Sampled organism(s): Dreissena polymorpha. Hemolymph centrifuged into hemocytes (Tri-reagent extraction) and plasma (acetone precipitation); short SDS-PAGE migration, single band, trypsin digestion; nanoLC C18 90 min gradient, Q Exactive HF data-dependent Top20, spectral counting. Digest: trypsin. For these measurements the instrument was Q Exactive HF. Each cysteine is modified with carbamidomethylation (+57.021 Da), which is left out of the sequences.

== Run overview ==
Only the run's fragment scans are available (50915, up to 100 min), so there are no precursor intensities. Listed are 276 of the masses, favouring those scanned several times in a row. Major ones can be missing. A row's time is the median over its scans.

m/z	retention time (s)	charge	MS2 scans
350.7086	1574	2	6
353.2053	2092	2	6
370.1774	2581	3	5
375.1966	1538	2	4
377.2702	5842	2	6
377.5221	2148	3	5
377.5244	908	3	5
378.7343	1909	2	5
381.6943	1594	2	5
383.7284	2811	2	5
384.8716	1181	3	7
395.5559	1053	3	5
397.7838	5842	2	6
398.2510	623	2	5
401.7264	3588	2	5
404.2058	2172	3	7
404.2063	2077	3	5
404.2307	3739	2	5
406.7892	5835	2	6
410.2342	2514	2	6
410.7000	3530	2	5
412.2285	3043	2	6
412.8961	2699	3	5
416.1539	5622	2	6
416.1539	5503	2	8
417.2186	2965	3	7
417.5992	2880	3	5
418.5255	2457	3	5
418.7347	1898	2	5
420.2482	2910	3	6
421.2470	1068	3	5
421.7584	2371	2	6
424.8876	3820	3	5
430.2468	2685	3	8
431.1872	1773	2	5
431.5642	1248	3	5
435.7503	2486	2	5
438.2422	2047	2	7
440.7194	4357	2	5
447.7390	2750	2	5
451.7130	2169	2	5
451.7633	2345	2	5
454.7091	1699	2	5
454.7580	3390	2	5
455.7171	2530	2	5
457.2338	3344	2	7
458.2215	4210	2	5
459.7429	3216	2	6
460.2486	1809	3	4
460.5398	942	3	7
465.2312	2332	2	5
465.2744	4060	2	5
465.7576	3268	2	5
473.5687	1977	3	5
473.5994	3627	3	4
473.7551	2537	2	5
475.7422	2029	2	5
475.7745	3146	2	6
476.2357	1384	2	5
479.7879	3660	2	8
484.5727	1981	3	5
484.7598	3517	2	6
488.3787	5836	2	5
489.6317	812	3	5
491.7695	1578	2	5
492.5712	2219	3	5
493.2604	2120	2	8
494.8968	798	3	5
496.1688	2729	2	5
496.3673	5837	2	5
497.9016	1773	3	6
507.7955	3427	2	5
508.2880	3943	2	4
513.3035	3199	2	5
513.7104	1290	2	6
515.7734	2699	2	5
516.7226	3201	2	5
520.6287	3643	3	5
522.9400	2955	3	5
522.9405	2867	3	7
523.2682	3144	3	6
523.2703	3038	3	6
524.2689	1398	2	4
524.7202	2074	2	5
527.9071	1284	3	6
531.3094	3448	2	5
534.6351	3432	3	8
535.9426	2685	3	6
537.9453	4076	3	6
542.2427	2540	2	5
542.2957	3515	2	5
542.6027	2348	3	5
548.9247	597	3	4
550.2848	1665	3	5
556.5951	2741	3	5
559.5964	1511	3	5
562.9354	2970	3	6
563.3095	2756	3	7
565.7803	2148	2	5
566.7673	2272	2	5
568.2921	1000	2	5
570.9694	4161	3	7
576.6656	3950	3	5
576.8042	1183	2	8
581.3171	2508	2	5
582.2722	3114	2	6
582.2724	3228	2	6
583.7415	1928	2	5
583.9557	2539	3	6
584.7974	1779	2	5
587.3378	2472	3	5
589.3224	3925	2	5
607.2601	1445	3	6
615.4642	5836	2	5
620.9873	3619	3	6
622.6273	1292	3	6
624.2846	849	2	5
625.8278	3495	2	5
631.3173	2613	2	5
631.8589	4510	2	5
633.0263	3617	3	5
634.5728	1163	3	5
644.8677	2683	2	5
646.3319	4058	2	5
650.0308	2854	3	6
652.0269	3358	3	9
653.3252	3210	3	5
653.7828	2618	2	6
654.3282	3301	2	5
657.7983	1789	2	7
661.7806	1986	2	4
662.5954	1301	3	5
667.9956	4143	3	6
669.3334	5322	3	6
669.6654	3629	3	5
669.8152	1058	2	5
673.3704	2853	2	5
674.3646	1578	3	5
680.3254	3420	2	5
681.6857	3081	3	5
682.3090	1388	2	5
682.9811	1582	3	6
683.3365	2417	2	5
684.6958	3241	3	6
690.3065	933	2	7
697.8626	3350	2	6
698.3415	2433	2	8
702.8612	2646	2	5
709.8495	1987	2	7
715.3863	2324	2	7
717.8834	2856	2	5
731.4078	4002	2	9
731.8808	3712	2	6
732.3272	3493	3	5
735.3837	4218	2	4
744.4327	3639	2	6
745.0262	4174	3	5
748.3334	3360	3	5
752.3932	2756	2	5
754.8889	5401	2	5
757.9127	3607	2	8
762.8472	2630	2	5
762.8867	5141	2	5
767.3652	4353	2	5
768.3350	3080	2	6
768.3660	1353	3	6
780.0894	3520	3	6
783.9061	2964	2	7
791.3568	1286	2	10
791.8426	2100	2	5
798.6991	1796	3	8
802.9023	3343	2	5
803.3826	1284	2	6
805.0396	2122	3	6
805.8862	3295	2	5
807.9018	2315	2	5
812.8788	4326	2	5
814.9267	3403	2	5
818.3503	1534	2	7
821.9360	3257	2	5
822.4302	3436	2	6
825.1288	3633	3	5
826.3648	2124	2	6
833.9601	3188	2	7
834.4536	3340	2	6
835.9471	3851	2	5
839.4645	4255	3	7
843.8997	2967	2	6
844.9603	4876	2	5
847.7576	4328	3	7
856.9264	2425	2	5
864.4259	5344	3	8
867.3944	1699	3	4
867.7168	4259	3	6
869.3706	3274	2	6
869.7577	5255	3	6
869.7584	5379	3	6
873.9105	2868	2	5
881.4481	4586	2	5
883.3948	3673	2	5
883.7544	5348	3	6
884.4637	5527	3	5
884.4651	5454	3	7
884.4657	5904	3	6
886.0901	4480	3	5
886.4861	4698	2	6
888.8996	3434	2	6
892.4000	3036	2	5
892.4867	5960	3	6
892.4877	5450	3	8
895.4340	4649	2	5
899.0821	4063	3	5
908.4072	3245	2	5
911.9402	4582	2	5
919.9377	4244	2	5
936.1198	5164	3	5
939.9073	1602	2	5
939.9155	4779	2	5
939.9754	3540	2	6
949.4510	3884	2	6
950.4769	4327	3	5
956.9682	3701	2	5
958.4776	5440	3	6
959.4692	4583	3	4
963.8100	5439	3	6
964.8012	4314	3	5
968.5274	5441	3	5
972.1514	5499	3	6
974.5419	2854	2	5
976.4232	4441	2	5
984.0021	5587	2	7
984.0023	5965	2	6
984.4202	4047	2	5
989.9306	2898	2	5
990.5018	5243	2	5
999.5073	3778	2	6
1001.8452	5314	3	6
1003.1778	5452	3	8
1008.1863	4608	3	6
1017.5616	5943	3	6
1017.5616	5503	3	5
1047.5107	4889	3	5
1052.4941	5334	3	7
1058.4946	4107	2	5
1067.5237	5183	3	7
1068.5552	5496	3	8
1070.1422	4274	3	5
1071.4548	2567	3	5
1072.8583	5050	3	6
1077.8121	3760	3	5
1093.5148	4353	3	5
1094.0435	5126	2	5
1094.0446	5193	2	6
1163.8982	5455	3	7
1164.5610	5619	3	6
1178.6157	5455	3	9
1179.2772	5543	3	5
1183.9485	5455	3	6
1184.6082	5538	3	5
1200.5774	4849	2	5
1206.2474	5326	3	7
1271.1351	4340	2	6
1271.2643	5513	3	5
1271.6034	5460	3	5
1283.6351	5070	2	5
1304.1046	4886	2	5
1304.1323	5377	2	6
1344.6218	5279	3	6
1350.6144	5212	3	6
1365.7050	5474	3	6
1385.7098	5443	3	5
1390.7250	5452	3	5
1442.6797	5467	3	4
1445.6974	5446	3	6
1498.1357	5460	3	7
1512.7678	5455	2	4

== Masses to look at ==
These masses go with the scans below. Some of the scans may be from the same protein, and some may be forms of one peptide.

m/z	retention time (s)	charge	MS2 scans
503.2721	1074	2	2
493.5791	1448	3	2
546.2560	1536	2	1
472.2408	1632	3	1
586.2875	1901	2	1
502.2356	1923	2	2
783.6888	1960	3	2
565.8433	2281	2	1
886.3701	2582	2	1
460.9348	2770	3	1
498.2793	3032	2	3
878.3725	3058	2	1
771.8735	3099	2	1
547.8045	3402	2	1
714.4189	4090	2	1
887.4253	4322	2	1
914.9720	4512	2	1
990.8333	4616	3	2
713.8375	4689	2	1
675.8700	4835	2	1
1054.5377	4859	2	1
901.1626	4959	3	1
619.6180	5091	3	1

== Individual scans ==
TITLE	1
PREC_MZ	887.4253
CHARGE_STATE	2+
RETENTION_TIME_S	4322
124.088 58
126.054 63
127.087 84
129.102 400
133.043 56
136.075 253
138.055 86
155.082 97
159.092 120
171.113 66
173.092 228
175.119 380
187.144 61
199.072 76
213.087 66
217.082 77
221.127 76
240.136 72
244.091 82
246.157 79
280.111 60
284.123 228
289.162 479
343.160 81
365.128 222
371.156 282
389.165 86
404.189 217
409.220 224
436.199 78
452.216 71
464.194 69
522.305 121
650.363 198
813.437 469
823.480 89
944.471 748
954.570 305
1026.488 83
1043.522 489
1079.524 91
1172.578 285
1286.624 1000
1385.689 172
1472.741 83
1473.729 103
Plausible peptides:
1. ATESVNEVMYQIYAR | 0.99
Annotation: immonium Y at 136.08 | b2-H2O at 155.08 | b2 at 173.09 | y1 at 175.12 | int(ES-H2O) at 199.07 | int(ES) at 217.08 | int(NE) at 244.09 | y2 at 246.16 | b3-H2O at 284.12 | int(VNE) at 343.16 | b4-H2O at 371.16 | b4 at 389.17 | y3 at 409.22 | y4 at 522.31 | y5 at 650.36 | y7 at 944.47 | y9 at 1172.58 | y10 at 1286.62 | y11 at 1385.69

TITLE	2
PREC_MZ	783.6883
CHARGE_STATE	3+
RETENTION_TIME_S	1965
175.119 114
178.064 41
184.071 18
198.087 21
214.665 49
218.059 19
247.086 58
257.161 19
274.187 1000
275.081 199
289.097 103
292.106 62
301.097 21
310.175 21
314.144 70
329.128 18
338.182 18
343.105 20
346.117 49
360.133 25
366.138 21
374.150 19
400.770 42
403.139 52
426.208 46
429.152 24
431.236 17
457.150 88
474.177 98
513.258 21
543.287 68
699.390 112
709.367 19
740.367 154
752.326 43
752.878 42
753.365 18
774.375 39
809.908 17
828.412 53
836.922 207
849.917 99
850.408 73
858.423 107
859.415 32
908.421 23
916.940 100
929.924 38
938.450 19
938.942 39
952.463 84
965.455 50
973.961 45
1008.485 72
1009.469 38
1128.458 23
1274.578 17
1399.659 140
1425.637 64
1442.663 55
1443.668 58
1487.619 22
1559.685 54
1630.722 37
Plausible peptides:
1. GGCQACPASTYK[Carbamyl]PNDRPGDVR | 0.50
Annotation: y1 at 175.12 | int(GC) at 218.06 | a3 at 247.09 | y2-NH3 at 257.16 | y2 at 274.19 | b3 at 275.08 | int(CQ) at 289.10 | int(ACP) at 329.13 | int(GCQ) at 346.12 | int(CQA) at 360.13 | b4 at 403.14 | int(DRPG) at 426.21 | b5-NH3 at 457.15 | b5 at 474.18 | y9++ at 513.26 | y5 at 543.29 | y6 at 699.39 | y13++ at 774.38 | y14++ at 809.91 | y15-NH3++ at 849.92 | y15++ at 858.42 | y16-NH3++ at 929.92 | y16++ at 938.45 | y17-NH3++ at 965.46 | y17++ at 973.96 | y9-NH3 at 1008.49

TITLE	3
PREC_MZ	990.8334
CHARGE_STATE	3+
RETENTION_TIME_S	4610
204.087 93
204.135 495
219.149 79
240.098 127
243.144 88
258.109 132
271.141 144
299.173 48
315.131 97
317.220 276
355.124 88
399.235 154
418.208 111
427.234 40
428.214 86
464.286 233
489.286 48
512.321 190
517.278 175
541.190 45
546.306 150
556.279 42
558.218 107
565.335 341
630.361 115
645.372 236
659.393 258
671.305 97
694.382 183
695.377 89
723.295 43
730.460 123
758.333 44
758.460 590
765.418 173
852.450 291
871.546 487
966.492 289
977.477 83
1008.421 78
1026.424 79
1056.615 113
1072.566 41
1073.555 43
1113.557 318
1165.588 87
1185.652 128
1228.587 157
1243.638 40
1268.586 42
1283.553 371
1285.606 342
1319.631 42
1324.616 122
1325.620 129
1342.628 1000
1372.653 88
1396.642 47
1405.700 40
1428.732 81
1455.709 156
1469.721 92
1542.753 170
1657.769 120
Plausible peptides:
1. IKGGGVFVIGQEQDSLGGDFNSAETFIGK | 0.99
Annotation: y2 at 204.14 | int(QE-H2O) at 240.10 | int(KGG) at 243.14 | int(QE) at 258.11 | int(GGGV) at 271.14 | int(IGQ) at 299.17 | int(GQE) at 315.13 | y3 at 317.22 | y8-NH3++ at 418.21 | int(IGQE) at 428.21 | y4 at 464.29 | b6 at 512.32 | y5 at 565.34 | b7 at 659.39 | y6 at 694.38 | a8 at 730.46 | b8 at 758.46 | y7 at 765.42 | y8 at 852.45 | b9 at 871.55 | y9 at 966.49 | b11 at 1056.62 | y10 at 1113.56 | b12 at 1185.65 | y11 at 1228.59 | y12-NH3 at 1268.59 | y12 at 1285.61 | y13-H2O at 1324.62 | y13-NH3 at 1325.62 | y13 at 1342.63 | b14 at 1428.73 | y14 at 1455.71 | y15 at 1542.75 | y16 at 1657.77

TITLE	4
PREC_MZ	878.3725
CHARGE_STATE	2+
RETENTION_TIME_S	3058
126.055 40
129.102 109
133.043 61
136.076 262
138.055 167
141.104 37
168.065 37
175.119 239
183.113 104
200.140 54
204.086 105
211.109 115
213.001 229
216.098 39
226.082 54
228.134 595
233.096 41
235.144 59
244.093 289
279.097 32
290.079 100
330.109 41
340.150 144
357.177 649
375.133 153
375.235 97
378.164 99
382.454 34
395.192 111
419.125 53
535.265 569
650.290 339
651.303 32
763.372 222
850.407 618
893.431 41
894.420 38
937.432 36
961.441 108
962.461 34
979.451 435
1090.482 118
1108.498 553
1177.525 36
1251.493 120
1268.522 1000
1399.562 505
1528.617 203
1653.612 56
Plausible peptides:
1. INEMCEESLDCSIR | 0.99
Annotation: immonium C(cam) at 133.04 | y1 at 175.12 | a2 at 200.14 | b2-NH3 at 211.11 | int(NE-CO) at 216.10 | int(NE-H2O) at 226.08 | b2 at 228.13 | int(NE) at 244.09 | int(CE) at 290.08 | b3-NH3 at 340.15 | b3 at 357.18 | int(NEM) at 375.13 | y3 at 375.24 | int(CEE) at 419.13 | y4 at 535.27 | y5 at 650.29 | y6 at 763.37 | y7 at 850.41 | y8-H2O at 961.44 | y8 at 979.45 | y9-H2O at 1090.48 | y9 at 1108.50 | y10-NH3 at 1251.49 | y10 at 1268.52 | y11 at 1399.56 | y12 at 1528.62

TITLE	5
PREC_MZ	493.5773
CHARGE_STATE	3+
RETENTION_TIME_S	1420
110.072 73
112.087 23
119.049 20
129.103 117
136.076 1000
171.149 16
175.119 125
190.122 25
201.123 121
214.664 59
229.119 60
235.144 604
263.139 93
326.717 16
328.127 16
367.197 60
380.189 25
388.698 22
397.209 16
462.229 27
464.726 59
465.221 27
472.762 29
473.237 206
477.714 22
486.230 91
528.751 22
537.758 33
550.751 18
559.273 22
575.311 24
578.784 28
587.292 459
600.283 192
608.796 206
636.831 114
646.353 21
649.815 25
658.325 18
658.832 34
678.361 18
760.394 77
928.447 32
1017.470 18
Plausible peptides:
1. [Carbamyl]-YVVEPDRKCNR | 0.65
Annotation: immonium R-NH3 at 112.09 | immonium Y at 136.08 | y1 at 175.12 | int(VE-CO) at 201.12 | int(VE) at 229.12 | y5++ at 367.20 | y7-NH3++ at 464.73 | y7++ at 473.24 | y8-H2O++ at 528.75 | y8++ at 537.76 | y4-H2O at 559.27 | y9-NH3++ at 578.78 | y9++ at 587.29 | y10++ at 636.83 | y7-NH3 at 928.45

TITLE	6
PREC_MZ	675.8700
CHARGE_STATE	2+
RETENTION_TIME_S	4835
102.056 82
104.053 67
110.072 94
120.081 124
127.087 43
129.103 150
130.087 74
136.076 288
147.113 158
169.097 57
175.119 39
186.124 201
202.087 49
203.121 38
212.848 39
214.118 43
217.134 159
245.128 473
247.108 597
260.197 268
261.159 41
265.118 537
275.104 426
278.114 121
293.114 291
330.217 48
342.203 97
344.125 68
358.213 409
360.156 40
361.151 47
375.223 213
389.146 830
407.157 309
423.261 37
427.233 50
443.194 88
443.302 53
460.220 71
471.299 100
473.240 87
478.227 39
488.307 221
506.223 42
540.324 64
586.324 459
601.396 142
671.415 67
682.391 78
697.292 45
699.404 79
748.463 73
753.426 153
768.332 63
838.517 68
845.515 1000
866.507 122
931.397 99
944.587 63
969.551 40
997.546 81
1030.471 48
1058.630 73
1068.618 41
Plausible peptides:
1. EYNVPFIIDLK | 0.99
Annotation: a1 at 102.06 | immonium F at 120.08 | y1-H2O at 129.10 | y1-NH3 at 130.09 | immonium Y at 136.08 | y1 at 147.11 | int(NV-CO) at 186.12 | int(NV) at 214.12 | int(PF-CO) at 217.13 | int(PF) at 245.13 | y2 at 260.20 | int(FI) at 261.16 | a2 at 265.12 | b2-H2O at 275.10 | int(YN) at 278.11 | b2 at 293.11 | int(IID) at 342.20 | int(PFI) at 358.21 | y3 at 375.22 | b3-H2O at 389.15 | b3 at 407.16 | y7++ at 423.26 | int(PFII) at 471.30 | a4 at 478.23 | y4 at 488.31 | b4 at 506.22 | int(PFIID) at 586.32 | y5 at 601.40 | int(PFIIDL) at 699.40 | y6 at 748.46 | y7 at 845.52 | y8 at 944.59 | y9 at 1058.63

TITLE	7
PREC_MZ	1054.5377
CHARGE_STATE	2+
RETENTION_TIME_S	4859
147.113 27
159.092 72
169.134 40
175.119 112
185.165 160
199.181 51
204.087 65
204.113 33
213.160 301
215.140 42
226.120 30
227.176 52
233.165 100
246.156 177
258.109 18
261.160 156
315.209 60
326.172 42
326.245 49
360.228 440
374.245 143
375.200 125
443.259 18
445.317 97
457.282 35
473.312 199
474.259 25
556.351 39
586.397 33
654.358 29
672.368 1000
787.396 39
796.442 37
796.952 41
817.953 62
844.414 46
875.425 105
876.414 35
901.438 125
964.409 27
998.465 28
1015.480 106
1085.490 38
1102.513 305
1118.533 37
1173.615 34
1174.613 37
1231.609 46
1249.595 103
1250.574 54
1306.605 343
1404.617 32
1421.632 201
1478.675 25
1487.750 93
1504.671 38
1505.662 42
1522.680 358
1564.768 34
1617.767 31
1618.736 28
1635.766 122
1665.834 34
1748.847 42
Plausible peptides:
1. VIFLLTDGFSNGGDPTVEAR | 0.99
Annotation: y1 at 175.12 | a2 at 185.17 | int(LL-CO) at 199.18 | b2 at 213.16 | int(LT) at 215.14 | int(LL) at 227.18 | int(IF-CO) at 233.17 | y2 at 246.16 | int(IF) at 261.16 | b3 at 360.23 | int(IFL) at 374.25 | y3 at 375.20 | a4 at 445.32 | b4 at 473.31 | b5 at 586.40 | y6-H2O at 654.36 | y6 at 672.37 | y7 at 787.40 | y8 at 844.41 | y9 at 901.44 | y10 at 1015.48 | y11-NH3 at 1085.49 | y11 at 1102.51 | y13 at 1306.61 | y14-NH3 at 1404.62 | y14 at 1421.63 | y15-H2O at 1504.67 | y15-NH3 at 1505.66 | y15 at 1522.68 | b16-NH3 at 1617.77 | y16-NH3 at 1618.74 | y16 at 1635.77 | y17 at 1748.85

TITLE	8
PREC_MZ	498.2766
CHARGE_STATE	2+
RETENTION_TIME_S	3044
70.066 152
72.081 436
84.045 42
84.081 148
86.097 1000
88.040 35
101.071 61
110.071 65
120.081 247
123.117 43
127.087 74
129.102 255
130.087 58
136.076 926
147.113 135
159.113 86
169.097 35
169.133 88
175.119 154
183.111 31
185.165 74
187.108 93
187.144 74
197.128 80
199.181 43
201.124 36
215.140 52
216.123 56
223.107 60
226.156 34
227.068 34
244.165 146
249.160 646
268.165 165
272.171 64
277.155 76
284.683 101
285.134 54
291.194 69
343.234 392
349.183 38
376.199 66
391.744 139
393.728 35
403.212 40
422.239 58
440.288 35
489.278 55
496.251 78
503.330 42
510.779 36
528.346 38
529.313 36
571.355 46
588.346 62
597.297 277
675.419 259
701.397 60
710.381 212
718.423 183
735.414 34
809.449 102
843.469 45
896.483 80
Plausible peptides:
1. VSVITFSSR | 0.90
Annotation: immonium V at 72.08 | immonium L/I at 86.10 | immonium F at 120.08 | a2 at 159.11 | b2-H2O at 169.10 | y1 at 175.12 | b2 at 187.11 | b3-H2O at 268.17 | y3 at 349.18 | parent-H2O++ at 489.28 | y4 at 496.25 | y5 at 597.30 | y6 at 710.38 | y7 at 809.45 | y8 at 896.48

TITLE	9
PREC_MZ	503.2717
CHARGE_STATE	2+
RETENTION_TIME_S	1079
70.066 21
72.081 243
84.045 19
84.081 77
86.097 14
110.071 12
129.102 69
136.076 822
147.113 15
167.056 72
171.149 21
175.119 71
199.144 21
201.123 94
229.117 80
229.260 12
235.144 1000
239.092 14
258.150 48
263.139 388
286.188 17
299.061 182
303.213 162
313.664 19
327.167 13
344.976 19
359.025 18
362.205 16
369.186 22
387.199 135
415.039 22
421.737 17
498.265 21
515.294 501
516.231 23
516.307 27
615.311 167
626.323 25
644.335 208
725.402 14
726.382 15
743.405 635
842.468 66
Plausible peptides:
1. YVVEPDRK | 0.99
Annotation: immonium P at 70.07 | immonium V at 72.08 | immonium E-H2O at 84.05 | immonium K-NH3 at 84.08 | y1-H2O at 129.10 | immonium Y at 136.08 | y1 at 147.11 | int(VV-CO) at 171.15 | int(VV) at 199.14 | int(VE-CO) at 201.12 | int(VE) at 229.12 | a2 at 235.14 | y4++ at 258.15 | b2 at 263.14 | y2-NH3 at 286.19 | y2 at 303.21 | y5-H2O++ at 313.66 | b3 at 362.21 | int(PDR) at 369.19 | y7++ at 421.74 | y4-NH3 at 498.27 | y4 at 515.29 | y5-H2O at 626.32 | y5 at 644.34 | y6-H2O at 725.40 | y6-NH3 at 726.38 | y6 at 743.41 | y7 at 842.47

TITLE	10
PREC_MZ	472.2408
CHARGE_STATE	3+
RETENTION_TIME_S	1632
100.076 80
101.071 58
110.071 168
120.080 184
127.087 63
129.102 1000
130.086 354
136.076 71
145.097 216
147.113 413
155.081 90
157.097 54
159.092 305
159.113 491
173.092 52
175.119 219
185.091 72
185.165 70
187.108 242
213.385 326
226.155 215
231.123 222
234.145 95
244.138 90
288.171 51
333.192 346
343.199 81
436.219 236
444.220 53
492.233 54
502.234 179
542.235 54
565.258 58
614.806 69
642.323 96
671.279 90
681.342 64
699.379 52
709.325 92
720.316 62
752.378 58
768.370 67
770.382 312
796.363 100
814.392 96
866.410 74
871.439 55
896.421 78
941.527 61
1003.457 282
Plausible peptides:
1. VSPKHEQFEWK | 0.98
Annotation: immonium Q at 101.07 | immonium H at 110.07 | immonium F at 120.08 | y1-H2O at 129.10 | y1-NH3 at 130.09 | y1 at 147.11 | immonium W at 159.09 | a2 at 159.11 | b2 at 187.11 | y2 at 333.19 | y3-H2O at 444.22 | y7++ at 502.23 | int(HEQF) at 542.24 | y9++ at 614.81 | y6 at 866.41 | y7 at 1003.46

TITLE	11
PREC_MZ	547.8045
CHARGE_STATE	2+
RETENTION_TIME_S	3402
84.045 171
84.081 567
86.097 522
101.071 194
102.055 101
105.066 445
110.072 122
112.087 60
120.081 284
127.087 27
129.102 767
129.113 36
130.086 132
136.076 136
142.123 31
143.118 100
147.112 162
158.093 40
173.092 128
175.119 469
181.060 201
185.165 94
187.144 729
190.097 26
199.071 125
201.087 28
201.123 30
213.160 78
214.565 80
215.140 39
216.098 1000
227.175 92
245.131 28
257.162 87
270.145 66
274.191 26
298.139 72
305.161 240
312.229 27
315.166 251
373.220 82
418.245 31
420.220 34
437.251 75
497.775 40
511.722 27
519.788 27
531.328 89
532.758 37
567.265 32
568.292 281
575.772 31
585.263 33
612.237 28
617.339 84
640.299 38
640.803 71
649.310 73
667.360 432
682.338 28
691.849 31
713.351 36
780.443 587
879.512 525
Plausible peptides:
1. SQVLVMYVR | 0.99
Annotation: immonium Q-NH3 at 84.05 | immonium L/I at 86.10 | immonium Q at 101.07 | immonium R-NH3 at 112.09 | immonium R at 129.11 | immonium Y at 136.08 | y1-NH3 at 158.09 | y1 at 175.12 | int(VL-CO) at 185.17 | b2-NH3 at 199.07 | int(VL) at 213.16 | b2 at 216.10 | y2-NH3 at 257.16 | b3-NH3 at 298.14 | int(VLV) at 312.23 | b3 at 315.17 | y3-NH3 at 420.22 | y3 at 437.25 | y4 at 568.29 | y5 at 667.36 | y6 at 780.44 | y7 at 879.51

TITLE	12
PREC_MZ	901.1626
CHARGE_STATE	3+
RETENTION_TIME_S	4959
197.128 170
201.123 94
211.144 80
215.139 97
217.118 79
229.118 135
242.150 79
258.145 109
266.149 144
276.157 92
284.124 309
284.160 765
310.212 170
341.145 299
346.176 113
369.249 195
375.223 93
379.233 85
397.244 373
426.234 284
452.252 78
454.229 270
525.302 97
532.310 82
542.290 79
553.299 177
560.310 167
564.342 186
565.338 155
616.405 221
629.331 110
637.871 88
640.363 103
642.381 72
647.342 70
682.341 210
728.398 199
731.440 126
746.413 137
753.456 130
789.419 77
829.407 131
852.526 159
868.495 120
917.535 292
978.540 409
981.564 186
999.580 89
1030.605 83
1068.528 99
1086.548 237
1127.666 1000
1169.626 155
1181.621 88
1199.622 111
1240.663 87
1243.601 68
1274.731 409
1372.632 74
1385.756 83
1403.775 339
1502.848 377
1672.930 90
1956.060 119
Plausible peptides:
1. SPVLYSVPADGIVEFPISVDKLVEK | 0.99
Annotation: int(PV) at 197.13 | int(IS) at 201.12 | int(PI) at 211.14 | int(VE) at 229.12 | y2-H2O at 258.15 | b3-H2O at 266.15 | y2 at 276.16 | int(PAD) at 284.12 | b3 at 284.16 | int(PVL) at 310.21 | int(PADG) at 341.15 | a4 at 369.25 | y3 at 375.22 | b4-H2O at 379.23 | b4 at 397.24 | int(PADGI) at 454.23 | a5 at 532.31 | b5-H2O at 542.29 | int(PADGIV) at 553.30 | b5 at 560.31 | y10++ at 564.34 | y5 at 616.41 | b6-H2O at 629.33 | y11++ at 637.87 | int(PISVDK) at 640.36 | b6 at 647.34 | b7-H2O at 728.40 | y6 at 731.44 | b7 at 746.41 | y8 at 917.54 | y18++ at 978.54 | y9 at 1030.61 | b11-H2O at 1068.53 | b11 at 1086.55 | y10 at 1127.67 | b12-H2O at 1181.62 | b12 at 1199.62 | y11 at 1274.73 | y12-H2O at 1385.76 | y12 at 1403.78 | y13 at 1502.85 | y15 at 1672.93 | y18 at 1956.06

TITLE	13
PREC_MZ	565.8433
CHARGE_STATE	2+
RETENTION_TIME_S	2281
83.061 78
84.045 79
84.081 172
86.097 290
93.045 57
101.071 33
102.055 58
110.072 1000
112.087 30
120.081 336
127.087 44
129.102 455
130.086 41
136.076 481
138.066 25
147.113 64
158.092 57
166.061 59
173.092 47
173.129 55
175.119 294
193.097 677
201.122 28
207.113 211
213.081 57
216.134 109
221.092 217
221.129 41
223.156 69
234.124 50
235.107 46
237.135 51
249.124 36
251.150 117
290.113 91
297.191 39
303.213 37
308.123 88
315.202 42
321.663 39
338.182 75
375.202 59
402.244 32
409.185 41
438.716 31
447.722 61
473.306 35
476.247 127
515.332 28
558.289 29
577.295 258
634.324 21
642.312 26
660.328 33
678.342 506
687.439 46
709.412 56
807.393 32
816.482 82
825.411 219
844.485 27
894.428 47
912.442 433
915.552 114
Plausible peptides:
1. SKVETLGGVLK | 0.90
Annotation: immonium E-H2O at 84.05 | immonium K-NH3 at 84.08 | immonium L/I at 86.10 | immonium E at 102.06 | y1-H2O at 129.10 | y1-NH3 at 130.09 | y1 at 147.11 | b2 at 216.13 | b3-H2O at 297.19 | b3 at 315.20 | y5 at 473.31 | y7 at 687.44 | y8 at 816.48 | y9 at 915.55
Probably co-isolated: GYSFTTTAER (2+), giving y1 at 175.12 | b2 at 221.09 | b3 at 308.12 | y3 at 375.20 | y4 at 476.25 | y5 at 577.30 | y6 at 678.34 | y7 at 825.41 | y8 at 912.44

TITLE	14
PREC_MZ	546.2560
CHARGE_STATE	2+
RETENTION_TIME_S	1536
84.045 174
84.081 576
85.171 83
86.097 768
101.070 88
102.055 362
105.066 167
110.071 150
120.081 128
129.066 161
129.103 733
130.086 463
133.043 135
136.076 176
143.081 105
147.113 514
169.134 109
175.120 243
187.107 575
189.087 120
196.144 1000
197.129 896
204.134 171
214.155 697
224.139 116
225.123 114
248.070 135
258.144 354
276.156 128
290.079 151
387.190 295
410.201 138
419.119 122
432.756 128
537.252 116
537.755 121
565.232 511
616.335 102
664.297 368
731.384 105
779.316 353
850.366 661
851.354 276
Plausible peptides:
1. QIADVCEEK | 0.99
Annotation: immonium E-H2O at 84.05 | immonium K-NH3 at 84.08 | immonium L/I at 86.10 | a1 at 101.07 | immonium E at 102.06 | y1-H2O at 129.10 | y1-NH3 at 130.09 | immonium C(cam) at 133.04 | y1 at 147.11 | a2 at 214.16 | b2-H2O at 224.14 | b2-NH3 at 225.12 | y2-H2O at 258.14 | y2 at 276.16 | int(CE) at 290.08 | y3-H2O at 387.19 | b4-H2O at 410.20 | parent-H2O++ at 537.25 | parent-H2O++ M+1 at 537.76 | y4 at 565.23 | y5 at 664.30 | y6 at 779.32 | y7 at 850.37

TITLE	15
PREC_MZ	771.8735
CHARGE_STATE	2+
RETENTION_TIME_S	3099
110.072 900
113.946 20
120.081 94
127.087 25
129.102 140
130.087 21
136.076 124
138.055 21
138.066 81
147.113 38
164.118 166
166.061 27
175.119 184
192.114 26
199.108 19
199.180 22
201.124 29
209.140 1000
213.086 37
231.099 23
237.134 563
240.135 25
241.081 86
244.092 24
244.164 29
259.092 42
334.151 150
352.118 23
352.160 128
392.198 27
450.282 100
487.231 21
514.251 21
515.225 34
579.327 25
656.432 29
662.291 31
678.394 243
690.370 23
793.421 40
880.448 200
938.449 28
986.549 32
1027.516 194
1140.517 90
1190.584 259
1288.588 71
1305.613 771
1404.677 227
Plausible peptides:
1. HVDYFSDVEKFR isolated at M+1 | 0.99
Annotation: immonium H at 110.07 | immonium F at 120.08 | immonium Y at 136.08 | y1 at 175.12 | a2 at 209.14 | b2 at 237.13 | b3-H2O at 334.15 | b3 at 352.16 | y3 at 450.28 | a4 at 487.23 | b4 at 515.23 | y4 at 579.33 | b5 at 662.29 | y5 at 678.39 | y6 at 793.42 | y7 at 880.45 | y8 at 1027.52 | y9 at 1190.58 | y10-NH3 at 1288.59 | y10 at 1305.61 | y11 at 1404.68

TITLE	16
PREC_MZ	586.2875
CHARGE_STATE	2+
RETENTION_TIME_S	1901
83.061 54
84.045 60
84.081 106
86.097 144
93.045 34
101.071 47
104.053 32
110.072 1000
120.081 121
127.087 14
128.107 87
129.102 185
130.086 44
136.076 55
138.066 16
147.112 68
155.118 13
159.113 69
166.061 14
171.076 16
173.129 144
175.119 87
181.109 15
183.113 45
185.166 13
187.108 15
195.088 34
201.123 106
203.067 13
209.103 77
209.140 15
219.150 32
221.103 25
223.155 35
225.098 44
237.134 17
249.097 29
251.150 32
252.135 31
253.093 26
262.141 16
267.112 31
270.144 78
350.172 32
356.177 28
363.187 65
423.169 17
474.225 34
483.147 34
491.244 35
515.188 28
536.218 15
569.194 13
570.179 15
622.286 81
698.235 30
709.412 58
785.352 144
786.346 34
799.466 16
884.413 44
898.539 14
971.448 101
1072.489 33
Plausible peptides:
1. VTSVYMQTDK | 0.99
Annotation: immonium Q-NH3 at 84.05 | immonium K-NH3 at 84.08 | immonium Q at 101.07 | immonium M at 104.05 | y1-H2O at 129.10 | y1-NH3 at 130.09 | immonium Y at 136.08 | y1 at 147.11 | a2 at 173.13 | b2-H2O at 183.11 | b2 at 201.12 | y2 at 262.14 | b3-H2O at 270.14 | int(SVY) at 350.17 | y3 at 363.19 | int(YMQ) at 423.17 | y4-NH3 at 474.23 | y4 at 491.24 | y5 at 622.29 | y6 at 785.35 | y7 at 884.41 | y8 at 971.45 | y9 at 1072.49

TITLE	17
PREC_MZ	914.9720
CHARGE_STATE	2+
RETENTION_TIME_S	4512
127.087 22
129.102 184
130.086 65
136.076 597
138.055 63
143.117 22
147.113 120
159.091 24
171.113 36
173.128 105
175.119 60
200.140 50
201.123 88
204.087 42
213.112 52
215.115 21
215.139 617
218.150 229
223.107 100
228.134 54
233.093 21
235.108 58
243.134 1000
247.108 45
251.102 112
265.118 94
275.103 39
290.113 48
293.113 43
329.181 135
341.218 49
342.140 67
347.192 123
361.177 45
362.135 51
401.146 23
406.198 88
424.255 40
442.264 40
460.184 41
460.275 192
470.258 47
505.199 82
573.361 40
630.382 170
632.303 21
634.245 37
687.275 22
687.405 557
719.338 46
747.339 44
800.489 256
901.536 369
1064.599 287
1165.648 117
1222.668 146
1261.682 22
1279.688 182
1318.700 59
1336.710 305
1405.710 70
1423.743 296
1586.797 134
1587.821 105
Plausible peptides:
1. IEYSGGGTYTLGGLLEAK | 0.99
Annotation: y1-H2O at 129.10 | y1-NH3 at 130.09 | immonium Y at 136.08 | int(LG-CO) at 143.12 | y1 at 147.11 | int(LG) at 171.11 | y2-H2O at 200.14 | y2-NH3 at 201.12 | a2 at 215.14 | y2 at 218.15 | int(YS-CO) at 223.11 | int(LGG) at 228.13 | int(YS-H2O) at 233.09 | b2 at 243.13 | int(TY-H2O) at 247.11 | int(YS) at 251.10 | int(TY) at 265.12 | int(EY-H2O) at 275.10 | int(EY) at 293.11 | y3-H2O at 329.18 | int(LGGL) at 341.22 | y3 at 347.19 | b3 at 406.20 | y4-H2O at 442.26 | y4 at 460.28 | y5 at 573.36 | y6 at 630.38 | y7 at 687.41 | y8 at 800.49 | y9 at 901.54 | y10 at 1064.60 | y11 at 1165.65 | y12 at 1222.67 | y13-H2O at 1261.68 | y13 at 1279.69 | y14-H2O at 1318.70 | y14 at 1336.71 | y15 at 1423.74 | y16 at 1586.80

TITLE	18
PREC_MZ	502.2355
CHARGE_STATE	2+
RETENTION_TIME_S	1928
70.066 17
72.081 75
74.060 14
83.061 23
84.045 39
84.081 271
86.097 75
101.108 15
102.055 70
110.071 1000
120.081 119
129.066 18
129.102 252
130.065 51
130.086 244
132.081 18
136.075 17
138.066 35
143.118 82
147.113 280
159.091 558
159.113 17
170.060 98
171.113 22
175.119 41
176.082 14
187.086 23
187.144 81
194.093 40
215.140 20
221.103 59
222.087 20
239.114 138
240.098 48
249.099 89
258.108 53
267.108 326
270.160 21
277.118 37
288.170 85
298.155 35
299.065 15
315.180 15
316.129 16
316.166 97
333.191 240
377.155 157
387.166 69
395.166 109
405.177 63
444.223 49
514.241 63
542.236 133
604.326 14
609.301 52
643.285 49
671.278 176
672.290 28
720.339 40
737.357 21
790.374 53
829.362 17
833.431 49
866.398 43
Compared with scan 10, this peptide measures about 411.24 Da lighter. Recurring here: that scan's y1, y2 and y6.
Plausible peptides:
1. HEQFEWK | 0.99
Annotation: immonium E-H2O at 84.05 | immonium K-NH3 at 84.08 | immonium K at 101.11 | immonium E at 102.06 | immonium H at 110.07 | immonium F at 120.08 | y1-H2O at 129.10 | y1-NH3 at 130.09 | y1 at 147.11 | immonium W at 159.09 | a2 at 239.11 | int(EQ-H2O) at 240.10 | b2-H2O at 249.10 | int(EQ) at 258.11 | b2 at 267.11 | int(FE) at 277.12 | y2-H2O at 315.18 | int(EW) at 316.13 | y2-NH3 at 316.17 | y2 at 333.19 | b3-H2O at 377.16 | int(EQF-H2O) at 387.17 | b3 at 395.17 | int(EQF) at 405.18 | y3-H2O at 444.22 | a4 at 514.24 | b4 at 542.24 | y4 at 609.30 | a5 at 643.29 | b5 at 671.28 | y5-NH3 at 720.34 | y5 at 737.36 | y6 at 866.40

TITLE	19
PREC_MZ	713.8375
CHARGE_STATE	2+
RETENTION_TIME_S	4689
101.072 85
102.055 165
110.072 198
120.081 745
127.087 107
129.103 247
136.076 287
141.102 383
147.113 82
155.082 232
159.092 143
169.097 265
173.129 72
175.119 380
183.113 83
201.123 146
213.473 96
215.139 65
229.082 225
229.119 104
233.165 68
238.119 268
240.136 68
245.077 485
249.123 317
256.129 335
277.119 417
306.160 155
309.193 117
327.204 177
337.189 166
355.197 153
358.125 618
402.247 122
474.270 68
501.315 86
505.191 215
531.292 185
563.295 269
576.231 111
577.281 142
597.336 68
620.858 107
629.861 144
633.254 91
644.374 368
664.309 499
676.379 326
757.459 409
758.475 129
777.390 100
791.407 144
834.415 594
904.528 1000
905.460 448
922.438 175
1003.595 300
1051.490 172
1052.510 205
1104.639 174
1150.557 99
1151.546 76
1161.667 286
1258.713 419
Plausible peptides:
1. FEVEMDLPSFGR | 0.99
Annotation: immonium E at 102.06 | immonium F at 120.08 | y1 at 175.12 | a2 at 249.12 | b2 at 277.12 | y5 at 563.30 | y6 at 676.38 | y7 at 791.41 | y8 at 922.44 | y9 at 1051.49 | y10 at 1150.56

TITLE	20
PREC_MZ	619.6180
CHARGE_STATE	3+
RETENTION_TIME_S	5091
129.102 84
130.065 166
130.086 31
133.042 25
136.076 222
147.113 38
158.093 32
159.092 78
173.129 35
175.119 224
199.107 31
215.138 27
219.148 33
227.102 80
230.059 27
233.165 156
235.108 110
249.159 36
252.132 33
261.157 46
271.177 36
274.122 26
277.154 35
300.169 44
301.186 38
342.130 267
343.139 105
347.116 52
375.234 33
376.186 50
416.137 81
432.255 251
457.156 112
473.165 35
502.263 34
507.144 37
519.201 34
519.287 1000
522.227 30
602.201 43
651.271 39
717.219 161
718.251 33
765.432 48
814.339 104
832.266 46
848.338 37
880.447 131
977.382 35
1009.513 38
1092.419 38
Plausible peptides:
1. LFDPEDMEDFVSGSLR | 0.99
Annotation: y1-NH3 at 158.09 | y1 at 175.12 | int(PE-CO) at 199.11 | int(PE) at 227.10 | a2 at 233.17 | b2 at 261.16 | y2-NH3 at 271.18 | int(DPE) at 342.13 | y3 at 375.23 | b3 at 376.19 | y4 at 432.26 | int(DPED) at 457.16 | y5-NH3 at 502.26 | y5 at 519.29 | y7 at 765.43 | b7 at 848.34 | y8 at 880.45 | b8 at 977.38 | y9 at 1009.51 | b9 at 1092.42

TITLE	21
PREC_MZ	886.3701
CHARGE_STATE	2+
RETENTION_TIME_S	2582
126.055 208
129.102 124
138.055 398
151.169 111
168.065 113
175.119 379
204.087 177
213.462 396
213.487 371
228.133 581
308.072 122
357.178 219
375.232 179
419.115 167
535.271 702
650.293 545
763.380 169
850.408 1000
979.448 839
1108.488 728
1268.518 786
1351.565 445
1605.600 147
Relative to scan 4, this peptide measures about 16.00 Da heavier. The peaks in common include scan 4's y3, y4, y5, y6, y7, y8, y9 and y10.
Plausible peptides:
1. INEM[Oxidation]CEESLDCSIR | 0.99
Annotation: y1 at 175.12 | b2 at 228.13 | int(M[Oxidation]C) at 308.07 | b3 at 357.18 | y3 at 375.23 | y4 at 535.27 | y5 at 650.29 | y6 at 763.38 | y7 at 850.41 | y8 at 979.45 | y9 at 1108.49 | y10 at 1268.52 | y11-CH4SO at 1351.57

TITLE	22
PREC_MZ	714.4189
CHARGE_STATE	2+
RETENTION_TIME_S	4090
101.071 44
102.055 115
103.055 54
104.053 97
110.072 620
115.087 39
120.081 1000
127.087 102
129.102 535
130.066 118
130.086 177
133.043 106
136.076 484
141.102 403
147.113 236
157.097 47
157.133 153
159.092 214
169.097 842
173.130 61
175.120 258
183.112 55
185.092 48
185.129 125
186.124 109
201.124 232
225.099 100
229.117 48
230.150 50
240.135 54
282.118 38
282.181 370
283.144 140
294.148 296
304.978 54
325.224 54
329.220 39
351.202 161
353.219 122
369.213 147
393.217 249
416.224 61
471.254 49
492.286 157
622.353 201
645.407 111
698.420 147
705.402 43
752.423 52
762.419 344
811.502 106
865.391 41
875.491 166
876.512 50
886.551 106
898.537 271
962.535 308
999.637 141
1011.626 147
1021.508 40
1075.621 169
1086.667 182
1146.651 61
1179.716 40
Plausible peptides:
1. LAPALSLGNVVVM[Oxidation]K | 0.99
Annotation: immonium M at 104.05 | y1-H2O at 129.10 | y1-NH3 at 130.09 | y1 at 147.11 | a2 at 157.13 | b2 at 185.13 | y2-CH4SO at 230.15 | int(APA) at 240.14 | b3 at 282.18 | y2 at 294.15 | a4 at 325.22 | y3-CH4SO at 329.22 | b4 at 353.22 | int(PALS) at 369.21 | y3 at 393.22 | y4 at 492.29 | y12++ at 622.35 | y7-CH4SO at 698.42 | y6 at 705.40 | y7 at 762.42 | y8-CH4SO at 811.50 | y8 at 875.49 | y9-CH4SO at 898.54 | y9 at 962.54 | y10-CH4SO at 1011.63 | y10 at 1075.62 | y11 at 1146.65 | y12-CH4SO at 1179.72

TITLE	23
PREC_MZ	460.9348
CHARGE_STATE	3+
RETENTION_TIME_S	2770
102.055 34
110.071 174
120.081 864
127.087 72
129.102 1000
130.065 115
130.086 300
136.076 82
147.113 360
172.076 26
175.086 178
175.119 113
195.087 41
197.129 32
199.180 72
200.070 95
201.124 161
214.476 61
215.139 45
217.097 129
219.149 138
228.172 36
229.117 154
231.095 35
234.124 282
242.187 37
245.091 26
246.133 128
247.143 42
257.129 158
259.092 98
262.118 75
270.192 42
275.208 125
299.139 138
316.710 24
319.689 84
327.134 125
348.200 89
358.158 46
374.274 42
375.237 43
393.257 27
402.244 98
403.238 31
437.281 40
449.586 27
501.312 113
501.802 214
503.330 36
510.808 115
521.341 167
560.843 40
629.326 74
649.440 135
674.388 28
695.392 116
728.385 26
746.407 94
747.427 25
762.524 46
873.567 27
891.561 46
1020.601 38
Plausible peptides:
1. NFVEEIKFVKK | 0.99
Annotation: immonium E at 102.06 | immonium F at 120.08 | y1-H2O at 129.10 | y1-NH3 at 130.09 | y1 at 147.11 | a2 at 234.12 | b2-NH3 at 245.09 | b2 at 262.12 | y2 at 275.21 | y5-NH3++ at 316.71 | int(VEE) at 358.16 | y3 at 374.27 | int(KFV) at 375.24 | y7-H2O++ at 437.28 | y8-H2O++ at 501.80 | y4-H2O at 503.33 | y8++ at 510.81 | y4 at 521.34 | y5 at 649.44 | y6 at 762.52 | y7-H2O at 873.57 | y7 at 891.56 | y8 at 1020.60

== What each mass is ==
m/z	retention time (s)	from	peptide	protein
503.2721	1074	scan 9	YVVEPDRK	Sushi, von Willebrand factor type A, EGF and pentraxin domain-containing protein 1 (A0A9D3Y9T2)
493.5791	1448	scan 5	[Carbamyl]-YVVEPDRKCNR (uncertain)	Sushi, von Willebrand factor type A, EGF and pentraxin domain-containing protein 1 (A0A9D3Y9T2), if the peptide is right
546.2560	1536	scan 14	QIADVCEEK	Aspartate aminotransferase (A0A9D4ESB0)
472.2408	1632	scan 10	VSPKHEQFEWK	Uncharacterized protein (A0A9D4RNZ0)
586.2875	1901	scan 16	VTSVYMQTDK	Uncharacterized protein (A0A9D4RNZ0)
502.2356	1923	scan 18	HEQFEWK	Uncharacterized protein (A0A9D4RNZ0)
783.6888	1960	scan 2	GGCQACPASTYK[Carbamyl]PNDRPGDVR (uncertain)	Sushi, von Willebrand factor type A, EGF and pentraxin domain-containing protein 1 (A0A9D3Y9T2), if the peptide is right
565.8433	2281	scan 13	SKVETLGGVLK	Sushi, von Willebrand factor type A, EGF and pentraxin domain-containing protein 1 (A0A9D3Y9T2)
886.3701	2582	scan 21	INEM[Oxidation]CEESLDCSIR	a variant or close relative of Sushi, von Willebrand factor type A, EGF and pentraxin domain-containing protein 1 (A0A9D3Y9T2)
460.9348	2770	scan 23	NFVEEIKFVKK	Sushi, von Willebrand factor type A, EGF and pentraxin domain-containing protein 1 (A0A9D3Y9T2)
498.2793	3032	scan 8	VSVITFSSR	Sushi, von Willebrand factor type A, EGF and pentraxin domain-containing protein 1 (A0A9D3Y9T2)
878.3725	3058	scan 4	INEMCEESLDCSIR	a variant or close relative of Sushi, von Willebrand factor type A, EGF and pentraxin domain-containing protein 1 (A0A9D3Y9T2)
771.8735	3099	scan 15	HVDYFSDVEKFR isolated at M+1	Sushi, von Willebrand factor type A, EGF and pentraxin domain-containing protein 1 (A0A9D3Y9T2)
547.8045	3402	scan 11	SQVLVMYVR	Uncharacterized protein (A0A9D4RNZ0)
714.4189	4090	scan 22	LAPALSLGNVVVM[Oxidation]K	aldehyde dehydrogenase (NAD(+)) (A0A9D4HA63)
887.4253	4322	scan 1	ATESVNEVMYQIYAR	Uncharacterized protein (A0A9D4RNZ0)
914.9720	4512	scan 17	IEYSGGGTYTLGGLLEAK	Sushi, von Willebrand factor type A, EGF and pentraxin domain-containing protein 1 (A0A9D3Y9T2)
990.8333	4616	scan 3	IKGGGVFVIGQEQDSLGGDFNSAETFIGK	a variant or close relative of Sushi, von Willebrand factor type A, EGF and pentraxin domain-containing protein 1 (A0A9D3Y9T2)
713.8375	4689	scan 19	FEVEMDLPSFGR	Uncharacterized protein (A0A9D4RNZ0)
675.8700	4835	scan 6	EYNVPFIIDLK	Uncharacterized protein (A0A9D4RNZ0)
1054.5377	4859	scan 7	VIFLLTDGFSNGGDPTVEAR	Sushi, von Willebrand factor type A, EGF and pentraxin domain-containing protein 1 (A0A9D3Y9T2)
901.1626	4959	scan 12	SPVLYSVPADGIVEFPISVDKLVEK	Uncharacterized protein (A0A9D4RNZ0)
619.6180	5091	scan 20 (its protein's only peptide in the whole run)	LFDPEDMEDFVSGSLR	Uncharacterized protein (A0A9D4EF11) (rests on one peptide)

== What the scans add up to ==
- Scans 1, 6, 10, 11, 12, 16, 18 and 19: 8 peptides of Uncharacterized protein (DPMN_036581, A0A9D4RNZ0). These scans cover residues 120-129, 228-239, 267-277, 442-466, 514-528, 558-566 and 932-942 of its 1116 residues.
- Scans 3, 4, 7, 8, 9, 13, 15, 17, 21 and 23: 9 peptides of Sushi, von Willebrand factor type A, EGF and pentraxin domain-containing protein 1 (DPMN_082738, A0A9D3Y9T2) or of its close relatives. Scans 2 and 5 may belong here too.